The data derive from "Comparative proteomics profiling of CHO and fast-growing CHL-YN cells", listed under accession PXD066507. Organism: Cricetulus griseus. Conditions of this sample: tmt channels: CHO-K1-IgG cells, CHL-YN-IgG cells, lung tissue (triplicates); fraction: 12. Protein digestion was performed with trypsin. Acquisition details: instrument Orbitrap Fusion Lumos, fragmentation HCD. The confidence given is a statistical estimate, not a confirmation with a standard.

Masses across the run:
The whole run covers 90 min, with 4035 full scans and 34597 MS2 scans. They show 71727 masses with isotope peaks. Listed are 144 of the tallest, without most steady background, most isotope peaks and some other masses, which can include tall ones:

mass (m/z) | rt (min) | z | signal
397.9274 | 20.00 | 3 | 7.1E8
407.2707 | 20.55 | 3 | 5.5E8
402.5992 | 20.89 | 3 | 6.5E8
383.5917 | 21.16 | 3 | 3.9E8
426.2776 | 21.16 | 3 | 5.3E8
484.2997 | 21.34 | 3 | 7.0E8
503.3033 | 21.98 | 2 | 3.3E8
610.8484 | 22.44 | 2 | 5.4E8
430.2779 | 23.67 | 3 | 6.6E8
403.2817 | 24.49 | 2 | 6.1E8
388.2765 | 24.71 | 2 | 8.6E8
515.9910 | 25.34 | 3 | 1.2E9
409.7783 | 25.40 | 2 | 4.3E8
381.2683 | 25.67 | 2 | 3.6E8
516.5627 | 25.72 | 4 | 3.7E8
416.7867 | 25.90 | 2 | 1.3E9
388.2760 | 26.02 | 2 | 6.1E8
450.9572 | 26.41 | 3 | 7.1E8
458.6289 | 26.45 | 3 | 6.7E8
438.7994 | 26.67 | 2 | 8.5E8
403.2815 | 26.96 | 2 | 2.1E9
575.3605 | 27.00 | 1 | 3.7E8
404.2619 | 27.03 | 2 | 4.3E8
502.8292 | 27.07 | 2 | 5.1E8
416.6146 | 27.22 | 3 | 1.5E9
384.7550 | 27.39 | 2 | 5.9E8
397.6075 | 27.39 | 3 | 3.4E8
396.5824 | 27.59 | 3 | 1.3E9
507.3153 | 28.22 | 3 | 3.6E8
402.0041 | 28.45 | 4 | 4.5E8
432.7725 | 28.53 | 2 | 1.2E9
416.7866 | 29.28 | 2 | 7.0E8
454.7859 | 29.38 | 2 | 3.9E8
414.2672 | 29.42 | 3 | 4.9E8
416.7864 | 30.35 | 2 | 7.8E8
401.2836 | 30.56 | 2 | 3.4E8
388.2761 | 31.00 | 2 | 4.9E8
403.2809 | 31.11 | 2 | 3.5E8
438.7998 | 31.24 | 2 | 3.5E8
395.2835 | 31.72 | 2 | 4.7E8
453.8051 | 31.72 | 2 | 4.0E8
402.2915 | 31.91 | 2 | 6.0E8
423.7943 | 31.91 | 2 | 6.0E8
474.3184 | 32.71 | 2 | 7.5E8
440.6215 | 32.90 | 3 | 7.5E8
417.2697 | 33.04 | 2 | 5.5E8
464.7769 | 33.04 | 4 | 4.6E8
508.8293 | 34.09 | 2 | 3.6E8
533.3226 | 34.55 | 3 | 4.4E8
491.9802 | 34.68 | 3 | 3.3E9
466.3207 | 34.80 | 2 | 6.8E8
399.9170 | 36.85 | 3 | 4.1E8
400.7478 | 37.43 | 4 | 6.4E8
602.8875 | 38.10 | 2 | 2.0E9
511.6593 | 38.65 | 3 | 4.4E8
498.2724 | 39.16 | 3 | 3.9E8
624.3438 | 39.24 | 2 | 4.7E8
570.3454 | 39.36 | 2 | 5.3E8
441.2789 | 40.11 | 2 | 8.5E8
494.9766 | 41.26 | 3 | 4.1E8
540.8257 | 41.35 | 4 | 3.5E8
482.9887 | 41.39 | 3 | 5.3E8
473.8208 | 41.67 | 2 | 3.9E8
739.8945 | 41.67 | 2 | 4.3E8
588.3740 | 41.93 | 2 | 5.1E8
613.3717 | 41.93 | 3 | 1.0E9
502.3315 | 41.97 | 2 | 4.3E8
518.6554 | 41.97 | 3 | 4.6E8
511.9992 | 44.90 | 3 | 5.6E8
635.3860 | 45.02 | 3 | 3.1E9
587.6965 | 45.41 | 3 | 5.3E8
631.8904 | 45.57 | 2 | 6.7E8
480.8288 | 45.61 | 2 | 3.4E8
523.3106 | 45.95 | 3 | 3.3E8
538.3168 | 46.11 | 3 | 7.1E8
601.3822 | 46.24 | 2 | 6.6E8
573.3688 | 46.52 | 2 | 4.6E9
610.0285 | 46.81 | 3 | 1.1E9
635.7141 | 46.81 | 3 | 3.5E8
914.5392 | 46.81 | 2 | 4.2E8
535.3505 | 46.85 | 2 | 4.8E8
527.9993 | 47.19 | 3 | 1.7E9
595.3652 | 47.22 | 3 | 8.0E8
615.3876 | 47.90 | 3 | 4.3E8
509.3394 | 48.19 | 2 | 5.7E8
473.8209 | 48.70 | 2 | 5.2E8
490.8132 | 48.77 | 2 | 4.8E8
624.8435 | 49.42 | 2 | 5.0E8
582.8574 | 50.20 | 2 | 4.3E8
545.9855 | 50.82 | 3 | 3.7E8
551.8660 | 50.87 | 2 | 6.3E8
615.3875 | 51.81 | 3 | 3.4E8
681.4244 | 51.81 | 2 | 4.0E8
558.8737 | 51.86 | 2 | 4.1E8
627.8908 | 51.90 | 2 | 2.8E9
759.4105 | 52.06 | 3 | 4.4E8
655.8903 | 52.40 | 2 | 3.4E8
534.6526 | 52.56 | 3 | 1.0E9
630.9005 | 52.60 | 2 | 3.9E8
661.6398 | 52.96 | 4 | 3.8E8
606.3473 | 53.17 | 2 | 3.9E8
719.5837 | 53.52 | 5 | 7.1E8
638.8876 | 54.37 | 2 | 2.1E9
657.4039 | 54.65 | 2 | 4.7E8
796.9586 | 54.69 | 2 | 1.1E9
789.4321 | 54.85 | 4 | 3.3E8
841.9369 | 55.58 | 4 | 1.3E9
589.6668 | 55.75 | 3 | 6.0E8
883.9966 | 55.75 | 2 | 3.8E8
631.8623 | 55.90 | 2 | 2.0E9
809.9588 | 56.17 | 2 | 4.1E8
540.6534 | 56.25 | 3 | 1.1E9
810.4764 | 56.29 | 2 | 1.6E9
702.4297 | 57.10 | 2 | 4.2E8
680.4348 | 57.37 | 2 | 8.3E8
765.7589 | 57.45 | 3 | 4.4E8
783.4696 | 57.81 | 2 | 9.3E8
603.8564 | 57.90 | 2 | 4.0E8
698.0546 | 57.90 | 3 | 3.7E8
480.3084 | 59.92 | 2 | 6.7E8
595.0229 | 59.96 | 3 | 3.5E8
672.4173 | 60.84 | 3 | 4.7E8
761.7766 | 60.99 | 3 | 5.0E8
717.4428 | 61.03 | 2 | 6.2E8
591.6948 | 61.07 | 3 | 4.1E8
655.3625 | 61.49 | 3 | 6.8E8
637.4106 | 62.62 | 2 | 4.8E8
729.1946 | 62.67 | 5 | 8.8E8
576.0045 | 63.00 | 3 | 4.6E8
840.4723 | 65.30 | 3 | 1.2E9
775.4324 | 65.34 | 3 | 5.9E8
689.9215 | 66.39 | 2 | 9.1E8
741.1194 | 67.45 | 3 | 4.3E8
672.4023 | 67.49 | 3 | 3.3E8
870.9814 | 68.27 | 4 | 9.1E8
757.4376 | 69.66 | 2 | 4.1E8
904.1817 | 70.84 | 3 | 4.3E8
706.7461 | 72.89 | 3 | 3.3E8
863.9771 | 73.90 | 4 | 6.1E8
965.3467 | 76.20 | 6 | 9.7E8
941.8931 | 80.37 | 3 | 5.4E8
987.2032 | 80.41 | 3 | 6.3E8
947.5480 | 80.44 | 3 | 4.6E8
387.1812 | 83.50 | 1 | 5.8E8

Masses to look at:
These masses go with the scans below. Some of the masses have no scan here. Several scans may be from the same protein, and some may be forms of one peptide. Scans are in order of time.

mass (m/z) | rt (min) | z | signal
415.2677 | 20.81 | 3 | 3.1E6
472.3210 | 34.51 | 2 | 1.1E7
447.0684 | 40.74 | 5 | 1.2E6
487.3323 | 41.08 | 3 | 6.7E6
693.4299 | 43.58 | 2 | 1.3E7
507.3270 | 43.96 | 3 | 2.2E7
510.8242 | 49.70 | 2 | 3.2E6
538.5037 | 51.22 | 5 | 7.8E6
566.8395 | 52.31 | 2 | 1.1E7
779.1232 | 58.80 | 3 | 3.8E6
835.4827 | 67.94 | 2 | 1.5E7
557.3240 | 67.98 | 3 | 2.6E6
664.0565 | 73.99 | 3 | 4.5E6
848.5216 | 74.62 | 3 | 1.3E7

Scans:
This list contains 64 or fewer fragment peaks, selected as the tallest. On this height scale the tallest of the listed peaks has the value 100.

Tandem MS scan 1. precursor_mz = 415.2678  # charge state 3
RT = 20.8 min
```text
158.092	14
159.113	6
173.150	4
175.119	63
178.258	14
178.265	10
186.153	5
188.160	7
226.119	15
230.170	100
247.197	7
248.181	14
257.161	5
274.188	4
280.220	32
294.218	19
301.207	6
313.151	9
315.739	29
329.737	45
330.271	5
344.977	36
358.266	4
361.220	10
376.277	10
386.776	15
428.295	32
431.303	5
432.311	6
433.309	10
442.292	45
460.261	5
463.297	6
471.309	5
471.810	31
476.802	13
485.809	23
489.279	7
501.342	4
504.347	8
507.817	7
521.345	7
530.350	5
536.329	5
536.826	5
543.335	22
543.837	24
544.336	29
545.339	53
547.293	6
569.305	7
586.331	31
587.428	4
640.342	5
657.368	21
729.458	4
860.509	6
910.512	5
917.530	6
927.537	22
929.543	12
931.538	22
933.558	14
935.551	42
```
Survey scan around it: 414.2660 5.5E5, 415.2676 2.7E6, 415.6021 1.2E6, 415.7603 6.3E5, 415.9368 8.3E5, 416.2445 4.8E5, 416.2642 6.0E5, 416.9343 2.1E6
Best candidate: (+229.16)-K(+229.16)APQSVR
Probability: 0.99
Other contenders: none close
Peak annotations: 158.092 [y1-17] | 175.119 [y1] | 230.170 [intact tag] | 257.161 [y2-17] | 274.188 [y2] | 294.218 [b1(2+)] | 313.151 [internal PQS] | 329.737 [b2(2+)] | 361.220 [y3] | 442.292 [b4(2+)] | 476.802 [b5-18(2+)] | 485.809 [b5(2+)] | 489.279 [y4] | 569.305 [y5-17] | 586.331 [y5] | 587.428 [b1] | 640.342 [y6-17] | 657.368 [y6]

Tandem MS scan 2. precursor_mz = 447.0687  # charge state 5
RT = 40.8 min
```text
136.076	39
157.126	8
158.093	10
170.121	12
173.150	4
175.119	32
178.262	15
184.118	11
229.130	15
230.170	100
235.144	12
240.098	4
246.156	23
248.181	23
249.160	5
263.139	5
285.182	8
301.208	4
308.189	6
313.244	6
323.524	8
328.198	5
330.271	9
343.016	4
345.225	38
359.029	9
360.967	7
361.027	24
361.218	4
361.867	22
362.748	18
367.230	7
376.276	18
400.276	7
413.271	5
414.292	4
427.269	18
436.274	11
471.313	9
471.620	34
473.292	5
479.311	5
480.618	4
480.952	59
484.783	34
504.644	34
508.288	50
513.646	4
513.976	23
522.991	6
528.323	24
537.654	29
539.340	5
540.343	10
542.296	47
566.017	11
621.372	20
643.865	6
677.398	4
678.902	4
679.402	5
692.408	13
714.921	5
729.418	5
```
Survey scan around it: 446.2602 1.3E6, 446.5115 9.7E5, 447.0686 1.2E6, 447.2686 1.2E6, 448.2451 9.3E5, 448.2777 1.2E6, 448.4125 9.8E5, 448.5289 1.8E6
Best candidate: (+229.16)-HK(+229.16)EN(+0.98)DK(+229.16)VALYVAR
Probability: 0.99
Other contenders: none close
Peak annotations: 136.076 [immonium Y] | 158.093 [y1-17] | 175.119 [y1] | 184.118 [b1(2+)] | 229.130 [y2-17] | 230.170 [intact tag] | 235.144 [internal YV-28] | 246.156 [y2] | 263.139 [internal YV] | 285.182 [b3(3+)] | 323.524 [b4(3+)] | 328.198 [y3-17] | 345.225 [y3] | 361.867 [b5(3+)] | 362.748 [b2(2+)] | 367.230 [b1] | 427.269 [b3(2+)] | 473.292 [internal DK(+229.16)] | 480.952 [b6(3+)] | 484.783 [b4(2+)] | 508.288 [y4] | 513.976 [b7(3+)] | 537.654 [b8(3+)] | 542.296 [b5(2+)] | 621.372 [y5] | 692.408 [y6]

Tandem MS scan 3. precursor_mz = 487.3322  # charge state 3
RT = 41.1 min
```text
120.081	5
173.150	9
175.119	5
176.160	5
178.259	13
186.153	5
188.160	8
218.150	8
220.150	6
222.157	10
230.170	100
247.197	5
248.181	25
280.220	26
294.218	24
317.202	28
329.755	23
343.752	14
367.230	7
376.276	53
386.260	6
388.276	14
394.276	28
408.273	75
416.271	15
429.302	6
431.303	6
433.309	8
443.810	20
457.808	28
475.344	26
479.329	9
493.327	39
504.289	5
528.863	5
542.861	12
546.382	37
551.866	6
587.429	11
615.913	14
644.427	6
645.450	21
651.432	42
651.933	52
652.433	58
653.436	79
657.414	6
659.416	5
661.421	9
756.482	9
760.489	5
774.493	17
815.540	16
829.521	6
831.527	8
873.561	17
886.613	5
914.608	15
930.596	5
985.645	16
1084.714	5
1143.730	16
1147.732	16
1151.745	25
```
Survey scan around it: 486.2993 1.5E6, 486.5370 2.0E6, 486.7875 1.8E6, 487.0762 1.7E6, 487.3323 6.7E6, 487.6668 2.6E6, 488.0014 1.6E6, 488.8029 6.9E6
Best candidate: (+229.16)-K(+229.16)VEVAVK(+229.16)
Probability: 0.99
Other contenders: none close
Peak annotations: 230.170 [intact tag] | 294.218 [b1(2+)] | 343.752 [b2(2+)] | 376.276 [y1] | 408.273 [b3(2+)] | 457.808 [b4(2+)] | 475.344 [y2] | 493.327 [b5(2+)] | 542.861 [b6(2+)] | 546.382 [y3] | 587.429 [b1] | 645.450 [y4] | 756.482 [y5-18] | 774.493 [y5] | 815.540 [b3] | 873.561 [y6] | 886.613 [a4] | 914.608 [b4] | 985.645 [b5] | 1084.714 [b6]

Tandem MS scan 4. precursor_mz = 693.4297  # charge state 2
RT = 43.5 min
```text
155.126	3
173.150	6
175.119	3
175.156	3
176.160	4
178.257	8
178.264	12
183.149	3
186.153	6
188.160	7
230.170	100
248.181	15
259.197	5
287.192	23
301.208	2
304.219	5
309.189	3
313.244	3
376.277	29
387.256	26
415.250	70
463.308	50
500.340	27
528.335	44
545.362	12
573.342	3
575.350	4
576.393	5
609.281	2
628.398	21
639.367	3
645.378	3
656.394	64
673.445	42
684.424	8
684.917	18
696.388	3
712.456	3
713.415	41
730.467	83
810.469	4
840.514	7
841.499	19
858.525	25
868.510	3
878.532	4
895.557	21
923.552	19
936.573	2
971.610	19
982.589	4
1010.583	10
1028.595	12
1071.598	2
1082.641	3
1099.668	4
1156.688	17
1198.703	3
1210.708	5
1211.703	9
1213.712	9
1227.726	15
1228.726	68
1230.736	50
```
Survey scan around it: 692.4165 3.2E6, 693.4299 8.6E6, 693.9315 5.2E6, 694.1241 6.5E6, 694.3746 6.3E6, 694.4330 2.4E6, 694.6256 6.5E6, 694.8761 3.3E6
Best candidate: (+229.16)-GQLQGPISK(+229.16)
Probability: 0.99
Other contenders: none close
Peak annotations: 230.170 [intact tag] | 259.197 [a1] | 287.192 [b1] | 376.277 [y1] | 387.256 [a2] | 415.250 [b2] | 463.308 [y2] | 500.340 [a3] | 528.335 [b3] | 576.393 [y3] | 628.398 [a4] | 639.367 [b4-17] | 656.394 [b4] | 673.445 [y4] | 684.424 [p-18(2+)] | 684.917 [p-17(2+)] | 696.388 [b5-17] | 712.456 [y5-18] | 713.415 [b5] | 730.467 [y5] | 810.469 [b6] | 840.514 [y6-18] | 841.499 [y6-17] | 858.525 [y6] | 895.557 [a7] | 923.552 [b7] | 971.610 [y7] | 982.589 [a8] | 1010.583 [b8] | 1082.641 [y8-17] | 1099.668 [y8]

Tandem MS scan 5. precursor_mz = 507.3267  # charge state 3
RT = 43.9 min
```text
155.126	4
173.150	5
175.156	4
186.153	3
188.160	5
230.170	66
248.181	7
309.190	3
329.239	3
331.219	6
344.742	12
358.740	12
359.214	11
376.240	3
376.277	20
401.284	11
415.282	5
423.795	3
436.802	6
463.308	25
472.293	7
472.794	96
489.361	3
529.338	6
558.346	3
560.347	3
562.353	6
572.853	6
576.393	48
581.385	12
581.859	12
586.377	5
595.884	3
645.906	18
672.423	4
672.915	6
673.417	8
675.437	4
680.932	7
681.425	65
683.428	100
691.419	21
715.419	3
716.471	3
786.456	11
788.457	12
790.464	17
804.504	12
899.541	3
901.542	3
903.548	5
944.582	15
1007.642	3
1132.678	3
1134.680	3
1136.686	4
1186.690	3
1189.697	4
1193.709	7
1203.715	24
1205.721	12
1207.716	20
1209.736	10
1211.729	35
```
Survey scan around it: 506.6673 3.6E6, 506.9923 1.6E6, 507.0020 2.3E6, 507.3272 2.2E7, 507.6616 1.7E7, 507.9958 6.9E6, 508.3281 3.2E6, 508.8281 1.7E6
Best candidate: (+229.16)-EK(+229.16)IDISK(+229.16)
Probability: 0.99
Other contenders: none close
Peak annotations: 230.170 [intact tag] | 331.219 [a1] | 358.740 [b2(2+)] | 359.214 [b1] | 376.277 [y1] | 415.282 [b3(2+)] | 463.308 [y2] | 472.794 [b4(2+)] | 529.338 [b5(2+)] | 572.853 [b6(2+)] | 576.393 [y3] | 581.385 [y6(2+)] | 586.377 [internal K(+229.16)ID] | 691.419 [y4] | 716.471 [b2] | 804.504 [y5] | 944.582 [b4]

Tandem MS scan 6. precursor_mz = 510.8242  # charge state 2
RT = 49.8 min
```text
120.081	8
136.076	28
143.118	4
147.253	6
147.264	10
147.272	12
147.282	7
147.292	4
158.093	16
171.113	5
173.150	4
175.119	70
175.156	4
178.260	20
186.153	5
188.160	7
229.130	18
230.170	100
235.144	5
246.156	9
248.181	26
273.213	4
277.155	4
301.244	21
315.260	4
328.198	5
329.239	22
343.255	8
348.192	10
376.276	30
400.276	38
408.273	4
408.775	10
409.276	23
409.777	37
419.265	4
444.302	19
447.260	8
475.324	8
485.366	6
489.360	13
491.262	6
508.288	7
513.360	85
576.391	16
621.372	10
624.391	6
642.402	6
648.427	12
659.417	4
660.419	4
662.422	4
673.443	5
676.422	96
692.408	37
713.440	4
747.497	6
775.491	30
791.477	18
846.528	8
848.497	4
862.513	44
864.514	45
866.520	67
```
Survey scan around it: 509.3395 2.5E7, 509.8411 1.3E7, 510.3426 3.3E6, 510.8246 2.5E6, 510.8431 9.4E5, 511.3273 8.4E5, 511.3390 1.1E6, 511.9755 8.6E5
Against scan 2, this peptide measures about 1210.67 Da lighter. Recurring here: scan 2's y1, y2, y4, y5 and y6.
Best candidate: (+229.16)-VALYVAR
Probability: 0.99
Other contenders: none close
Peak annotations: 136.076 [immonium Y] | 143.118 [internal VA-28] | 158.093 [y1-17] | 171.113 [internal VA] | 175.119 [y1] | 229.130 [y2-17] | 230.170 [intact tag] | 246.156 [y2] | 277.155 [internal LY] | 301.244 [a1] | 328.198 [y3-17] | 329.239 [b1] | 348.192 [internal ALY] | 400.276 [b2] | 447.260 [internal ALYV] | 485.366 [a3] | 491.262 [y4-17] | 508.288 [y4] | 513.360 [b3] | 621.372 [y5] | 648.427 [a4] | 676.422 [b4] | 692.408 [y6] | 747.497 [a5] | 775.491 [b5] | 846.528 [b6]

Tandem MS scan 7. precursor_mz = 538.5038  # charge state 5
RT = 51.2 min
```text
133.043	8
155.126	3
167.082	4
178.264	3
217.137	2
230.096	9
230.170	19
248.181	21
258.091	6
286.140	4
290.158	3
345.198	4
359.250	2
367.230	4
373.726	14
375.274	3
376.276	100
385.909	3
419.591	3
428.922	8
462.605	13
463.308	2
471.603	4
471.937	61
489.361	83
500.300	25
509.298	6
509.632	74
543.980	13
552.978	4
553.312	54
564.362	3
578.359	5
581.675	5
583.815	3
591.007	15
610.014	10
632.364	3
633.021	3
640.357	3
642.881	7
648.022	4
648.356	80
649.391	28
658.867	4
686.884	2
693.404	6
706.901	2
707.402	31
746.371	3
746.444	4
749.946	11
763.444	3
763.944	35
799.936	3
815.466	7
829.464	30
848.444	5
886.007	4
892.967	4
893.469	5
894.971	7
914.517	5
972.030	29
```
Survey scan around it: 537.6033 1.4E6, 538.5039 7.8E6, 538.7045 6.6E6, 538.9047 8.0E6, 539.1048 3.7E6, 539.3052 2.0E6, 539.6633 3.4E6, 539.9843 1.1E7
Best candidate: (+229.16)-FVLWGQGSAAWFLHLPC(+57.02)LK(+229.16)
Probability: 0.50
Other contenders: none close
Peak annotations: 133.043 [immonium C(cam)] | 230.170 [intact tag] | 359.250 [y1-17] | 373.726 [y4(2+)] | 376.276 [y1] | 489.361 [y2] | 632.364 [y3-17] | 649.391 [y3] | 746.444 [y4] | 972.030 [b15(2+)]

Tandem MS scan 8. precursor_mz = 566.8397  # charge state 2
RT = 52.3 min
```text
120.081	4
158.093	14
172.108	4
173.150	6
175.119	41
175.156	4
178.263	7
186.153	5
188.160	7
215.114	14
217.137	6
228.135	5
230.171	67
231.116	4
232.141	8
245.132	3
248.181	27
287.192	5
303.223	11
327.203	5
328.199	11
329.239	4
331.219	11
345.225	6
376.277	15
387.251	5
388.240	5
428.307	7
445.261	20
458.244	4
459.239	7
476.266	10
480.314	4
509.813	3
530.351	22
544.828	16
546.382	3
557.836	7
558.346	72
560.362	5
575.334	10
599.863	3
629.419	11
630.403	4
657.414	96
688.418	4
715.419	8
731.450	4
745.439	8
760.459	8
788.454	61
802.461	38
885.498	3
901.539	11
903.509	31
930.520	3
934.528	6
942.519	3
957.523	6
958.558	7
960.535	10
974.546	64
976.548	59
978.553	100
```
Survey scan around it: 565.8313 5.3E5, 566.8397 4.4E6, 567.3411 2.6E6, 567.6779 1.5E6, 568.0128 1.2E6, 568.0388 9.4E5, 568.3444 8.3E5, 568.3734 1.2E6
Best candidate: (+229.16)-TGGIVMLGR
Probability: 0.99
Other contenders: none close
Peak annotations: 158.093 [y1-17] | 175.119 [y1] | 215.114 [y2-17] | 217.137 [internal ML-28] | 228.135 [internal GGI] | 230.171 [intact tag] | 231.116 [internal VM] | 232.141 [y2] | 245.132 [internal ML] | 303.223 [a1] | 327.203 [internal GGIV] | 328.199 [y3-17] | 331.219 [b1] | 345.225 [y3] | 388.240 [b2] | 445.261 [b3] | 459.239 [y4-17] | 476.266 [y4] | 530.351 [a4] | 557.836 [p-18(2+)] | 558.346 [b4] | 575.334 [y5] | 629.419 [a5] | 657.414 [b5] | 688.418 [y6] | 745.439 [y7] | 760.459 [a6] | 788.454 [b6] | 802.461 [y8] | 901.539 [b7] | 958.558 [b8]

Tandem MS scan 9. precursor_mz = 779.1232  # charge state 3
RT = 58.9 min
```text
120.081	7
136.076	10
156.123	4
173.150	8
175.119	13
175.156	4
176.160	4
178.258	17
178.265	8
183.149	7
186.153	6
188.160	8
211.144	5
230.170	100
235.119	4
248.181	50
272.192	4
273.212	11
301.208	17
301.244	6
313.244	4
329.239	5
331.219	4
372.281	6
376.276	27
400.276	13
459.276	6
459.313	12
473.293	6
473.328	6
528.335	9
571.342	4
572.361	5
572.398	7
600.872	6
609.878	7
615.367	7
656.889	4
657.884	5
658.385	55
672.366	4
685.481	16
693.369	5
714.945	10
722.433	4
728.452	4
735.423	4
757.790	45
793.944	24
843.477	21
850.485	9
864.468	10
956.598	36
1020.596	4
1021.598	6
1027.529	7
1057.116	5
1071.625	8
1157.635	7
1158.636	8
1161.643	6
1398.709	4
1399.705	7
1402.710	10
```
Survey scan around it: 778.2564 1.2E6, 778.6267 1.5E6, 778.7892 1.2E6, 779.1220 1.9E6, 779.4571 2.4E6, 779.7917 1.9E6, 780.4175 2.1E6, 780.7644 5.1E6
Best candidate: (+229.16)-AVQSLDK(+229.16)N(+0.98)GVDLLM(+15.99)K(+229.16)
Probability: 0.99
Other contenders: none close
Peak annotations: 230.170 [intact tag] | 273.212 [a1] | 301.208 [b1] | 372.281 [a2] | 376.276 [y1] | 400.276 [b2] | 459.313 [y2-64] | 528.335 [b3] | 572.398 [y3-64] | 600.872 [b7(2+)] | 615.367 [b4] | 658.385 [b8(2+)] | 685.481 [y4-64] | 728.452 [b5] | 757.790 [p-64(3+)] | 793.944 [b11(2+)] | 843.477 [b6] | 850.485 [b12(2+)] | 956.598 [y7-64] | 1020.596 [y7] | 1071.625 [y8-64]

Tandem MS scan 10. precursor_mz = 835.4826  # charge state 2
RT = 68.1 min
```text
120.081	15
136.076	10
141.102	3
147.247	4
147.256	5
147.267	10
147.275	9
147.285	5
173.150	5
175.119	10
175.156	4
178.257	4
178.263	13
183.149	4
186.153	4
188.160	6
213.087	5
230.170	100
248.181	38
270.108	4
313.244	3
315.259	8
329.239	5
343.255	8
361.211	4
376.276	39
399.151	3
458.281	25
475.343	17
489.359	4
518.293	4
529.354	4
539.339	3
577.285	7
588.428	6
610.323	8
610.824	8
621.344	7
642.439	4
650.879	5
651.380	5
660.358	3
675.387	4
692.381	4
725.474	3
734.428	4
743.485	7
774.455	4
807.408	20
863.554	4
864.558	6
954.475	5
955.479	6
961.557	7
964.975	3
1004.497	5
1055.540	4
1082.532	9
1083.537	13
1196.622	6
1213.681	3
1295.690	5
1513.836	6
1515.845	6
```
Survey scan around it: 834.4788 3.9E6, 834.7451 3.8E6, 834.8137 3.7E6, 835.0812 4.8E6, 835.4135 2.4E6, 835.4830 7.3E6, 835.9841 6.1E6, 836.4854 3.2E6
Best candidate: (+229.16)-LDYADFQIVK(+229.16)
Probability: 0.99
Other contenders: none close
Peak annotations: 120.081 [immonium F] | 136.076 [immonium Y] | 230.170 [intact tag] | 315.259 [a1] | 343.255 [b1] | 376.276 [y1] | 458.281 [b2] | 475.343 [y2] | 588.428 [y3] | 621.344 [b3] | 692.381 [b4] | 807.408 [b5] | 863.554 [y5] | 954.475 [b6] | 955.479 [b6 iso1] | 961.557 [y6-17] | 1082.532 [b7]

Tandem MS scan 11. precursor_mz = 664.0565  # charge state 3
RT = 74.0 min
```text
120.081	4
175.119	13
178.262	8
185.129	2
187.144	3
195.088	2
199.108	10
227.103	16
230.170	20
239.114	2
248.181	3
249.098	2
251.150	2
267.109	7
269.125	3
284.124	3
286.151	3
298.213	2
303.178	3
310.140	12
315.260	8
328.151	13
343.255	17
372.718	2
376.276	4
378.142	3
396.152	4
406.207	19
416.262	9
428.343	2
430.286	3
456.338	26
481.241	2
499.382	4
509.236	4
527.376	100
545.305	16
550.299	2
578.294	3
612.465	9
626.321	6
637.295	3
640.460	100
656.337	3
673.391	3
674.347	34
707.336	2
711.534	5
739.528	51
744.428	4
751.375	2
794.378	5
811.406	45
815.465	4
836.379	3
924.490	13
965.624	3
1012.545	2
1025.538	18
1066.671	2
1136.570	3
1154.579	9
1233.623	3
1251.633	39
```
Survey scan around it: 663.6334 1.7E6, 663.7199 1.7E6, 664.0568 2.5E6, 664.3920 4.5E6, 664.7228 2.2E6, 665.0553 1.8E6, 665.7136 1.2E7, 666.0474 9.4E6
Best candidate: (+229.16)-ILALVPETIHEELQR
Probability: 0.99
Other contenders: none close
Peak annotations: 175.119 [y1] | 185.129 [internal LA] | 199.108 [internal PE-28] | 227.103 [internal PE] | 230.170 [intact tag] | 239.114 [internal HE-28] | 249.098 [internal HE-18] | 251.150 [internal IH] | 267.109 [internal HE] | 286.151 [y2-17] | 298.213 [internal LAL] | 303.178 [y2] | 310.140 [internal PET-18] | 315.260 [a1] | 328.151 [internal PET] | 343.255 [b1] | 378.142 [internal HEE-18] | 396.152 [internal HEE] | 406.207 [y6(2+)] | 416.262 [y3] | 428.343 [a2] | 456.338 [b2] | 481.241 [internal ETIH] | 499.382 [a3] | 509.236 [internal IHEE] | 527.376 [b3] | 545.305 [y4] | 578.294 [internal PETIH] | 612.465 [a4] | 626.321 [y10(2+)] | 640.460 [b4] | 656.337 [y5-18] | 674.347 [y5] | 707.336 [internal PETIHE] | 711.534 [a5] | 739.528 [b5] | 794.378 [y6-17] | 811.406 [y6] | 924.490 [y7] | 965.624 [b7] | 1025.538 [y8] | 1066.671 [b8] | 1136.570 [y9-18] | 1154.579 [y9] | 1233.623 [y10-18] | 1251.633 [y10]

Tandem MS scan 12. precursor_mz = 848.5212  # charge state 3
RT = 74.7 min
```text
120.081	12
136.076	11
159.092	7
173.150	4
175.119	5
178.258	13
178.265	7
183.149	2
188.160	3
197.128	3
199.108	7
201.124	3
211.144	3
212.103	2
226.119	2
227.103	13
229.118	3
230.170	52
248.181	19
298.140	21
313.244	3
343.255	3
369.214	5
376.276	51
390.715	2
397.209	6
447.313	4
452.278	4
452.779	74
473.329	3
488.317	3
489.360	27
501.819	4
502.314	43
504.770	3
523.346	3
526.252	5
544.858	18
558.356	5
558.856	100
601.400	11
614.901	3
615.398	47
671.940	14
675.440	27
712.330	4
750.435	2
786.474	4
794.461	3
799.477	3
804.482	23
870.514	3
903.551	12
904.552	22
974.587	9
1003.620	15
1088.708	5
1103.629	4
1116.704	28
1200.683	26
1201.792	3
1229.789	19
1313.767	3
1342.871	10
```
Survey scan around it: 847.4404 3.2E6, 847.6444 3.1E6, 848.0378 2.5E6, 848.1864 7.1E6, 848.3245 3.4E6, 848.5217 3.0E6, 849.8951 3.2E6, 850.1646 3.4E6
Best candidate: (+229.16)-TK(+229.16)TDVLILPEAVEWIK(+229.16) with an M+1 precursor
Probability: 0.99
Other contenders: none close
Peak annotations: 159.092 [immonium W] | 183.149 [internal LP-28] | 199.108 [internal PE-28] | 201.124 [internal VE-28] | 211.144 [internal LP] | 227.103 [internal PE] | 229.118 [internal VE] | 230.170 [intact tag] | 298.140 [internal PEA] | 376.276 [y1] | 397.209 [internal PEAV] | 452.278 [y5(2+)] | 452.779 [b4(2+)] | 489.360 [y2] | 502.314 [b5(2+)] | 526.252 [internal PEAVE] | 558.856 [b6(2+)] | 615.398 [b7(2+)] | 671.940 [b8(2+)] | 675.440 [y3] | 712.330 [internal PEAVEW] | 786.474 [y4-18] | 804.482 [y4] | 903.551 [y5] | 904.552 [b4] | 974.587 [y6] | 1003.620 [b5] | 1088.708 [a6] | 1103.629 [y7] | 1116.704 [b6] | 1200.683 [y8] | 1201.792 [a7] | 1229.789 [b7] | 1313.767 [y9] | 1342.871 [b8]

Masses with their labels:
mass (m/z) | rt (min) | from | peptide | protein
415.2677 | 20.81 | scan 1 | (+229.16)-K(+229.16)APQSVR | Incenp
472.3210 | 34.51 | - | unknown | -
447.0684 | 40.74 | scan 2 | (+229.16)-HK(+229.16)EN(+0.98)DK(+229.16)VALYVAR | Aacs
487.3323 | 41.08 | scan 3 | (+229.16)-K(+229.16)VEVAVK(+229.16) | Aacs
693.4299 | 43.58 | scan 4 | (+229.16)-GQLQGPISK(+229.16) | Acylphosphatase (A0A8C2QMP2)
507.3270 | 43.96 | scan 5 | (+229.16)-EK(+229.16)IDISK(+229.16) | Aacs
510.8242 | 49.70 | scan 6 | (+229.16)-VALYVAR | Aacs
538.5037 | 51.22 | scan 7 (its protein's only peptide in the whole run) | (+229.16)-FVLWGQGSAAWFLHLPC(+57.02)LK(+229.16) (uncertain) | Lcat, if the peptide is right (rests on one peptide)
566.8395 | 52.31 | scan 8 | (+229.16)-TGGIVMLGR | Aacs
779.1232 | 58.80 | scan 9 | (+229.16)-AVQSLDK(+229.16)N(+0.98)GVDLLM(+15.99)K(+229.16) | Arpc5
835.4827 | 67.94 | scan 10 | (+229.16)-LDYADFQIVK(+229.16) | Acylphosphatase (A0A8C2QMP2)
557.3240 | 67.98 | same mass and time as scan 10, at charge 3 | (+229.16)-LDYADFQIVK(+229.16) | Acylphosphatase (A0A8C2QMP2)
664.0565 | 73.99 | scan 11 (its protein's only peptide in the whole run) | (+229.16)-ILALVPETIHEELQR | Prim1 (rests on one peptide)
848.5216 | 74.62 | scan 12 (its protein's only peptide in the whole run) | (+229.16)-TK(+229.16)TDVLILPEAVEWIK(+229.16) with an M+1 precursor | Erap1 (rests on one peptide)

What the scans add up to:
- Scans 2, 3, 5, 6 and 8: 5 peptides of Acetoacetyl-CoA synthetase (Aacs, A0A8C2MQ59). These scans cover residues 108-120, 246-252, 531-539 and 634-640 of its 672 residues.
- Scans 4 and 10: 2 peptides of Acylphosphatase (A0A8C2QMP2). These scans cover residues 99-107 and 139-148 of its 148 residues.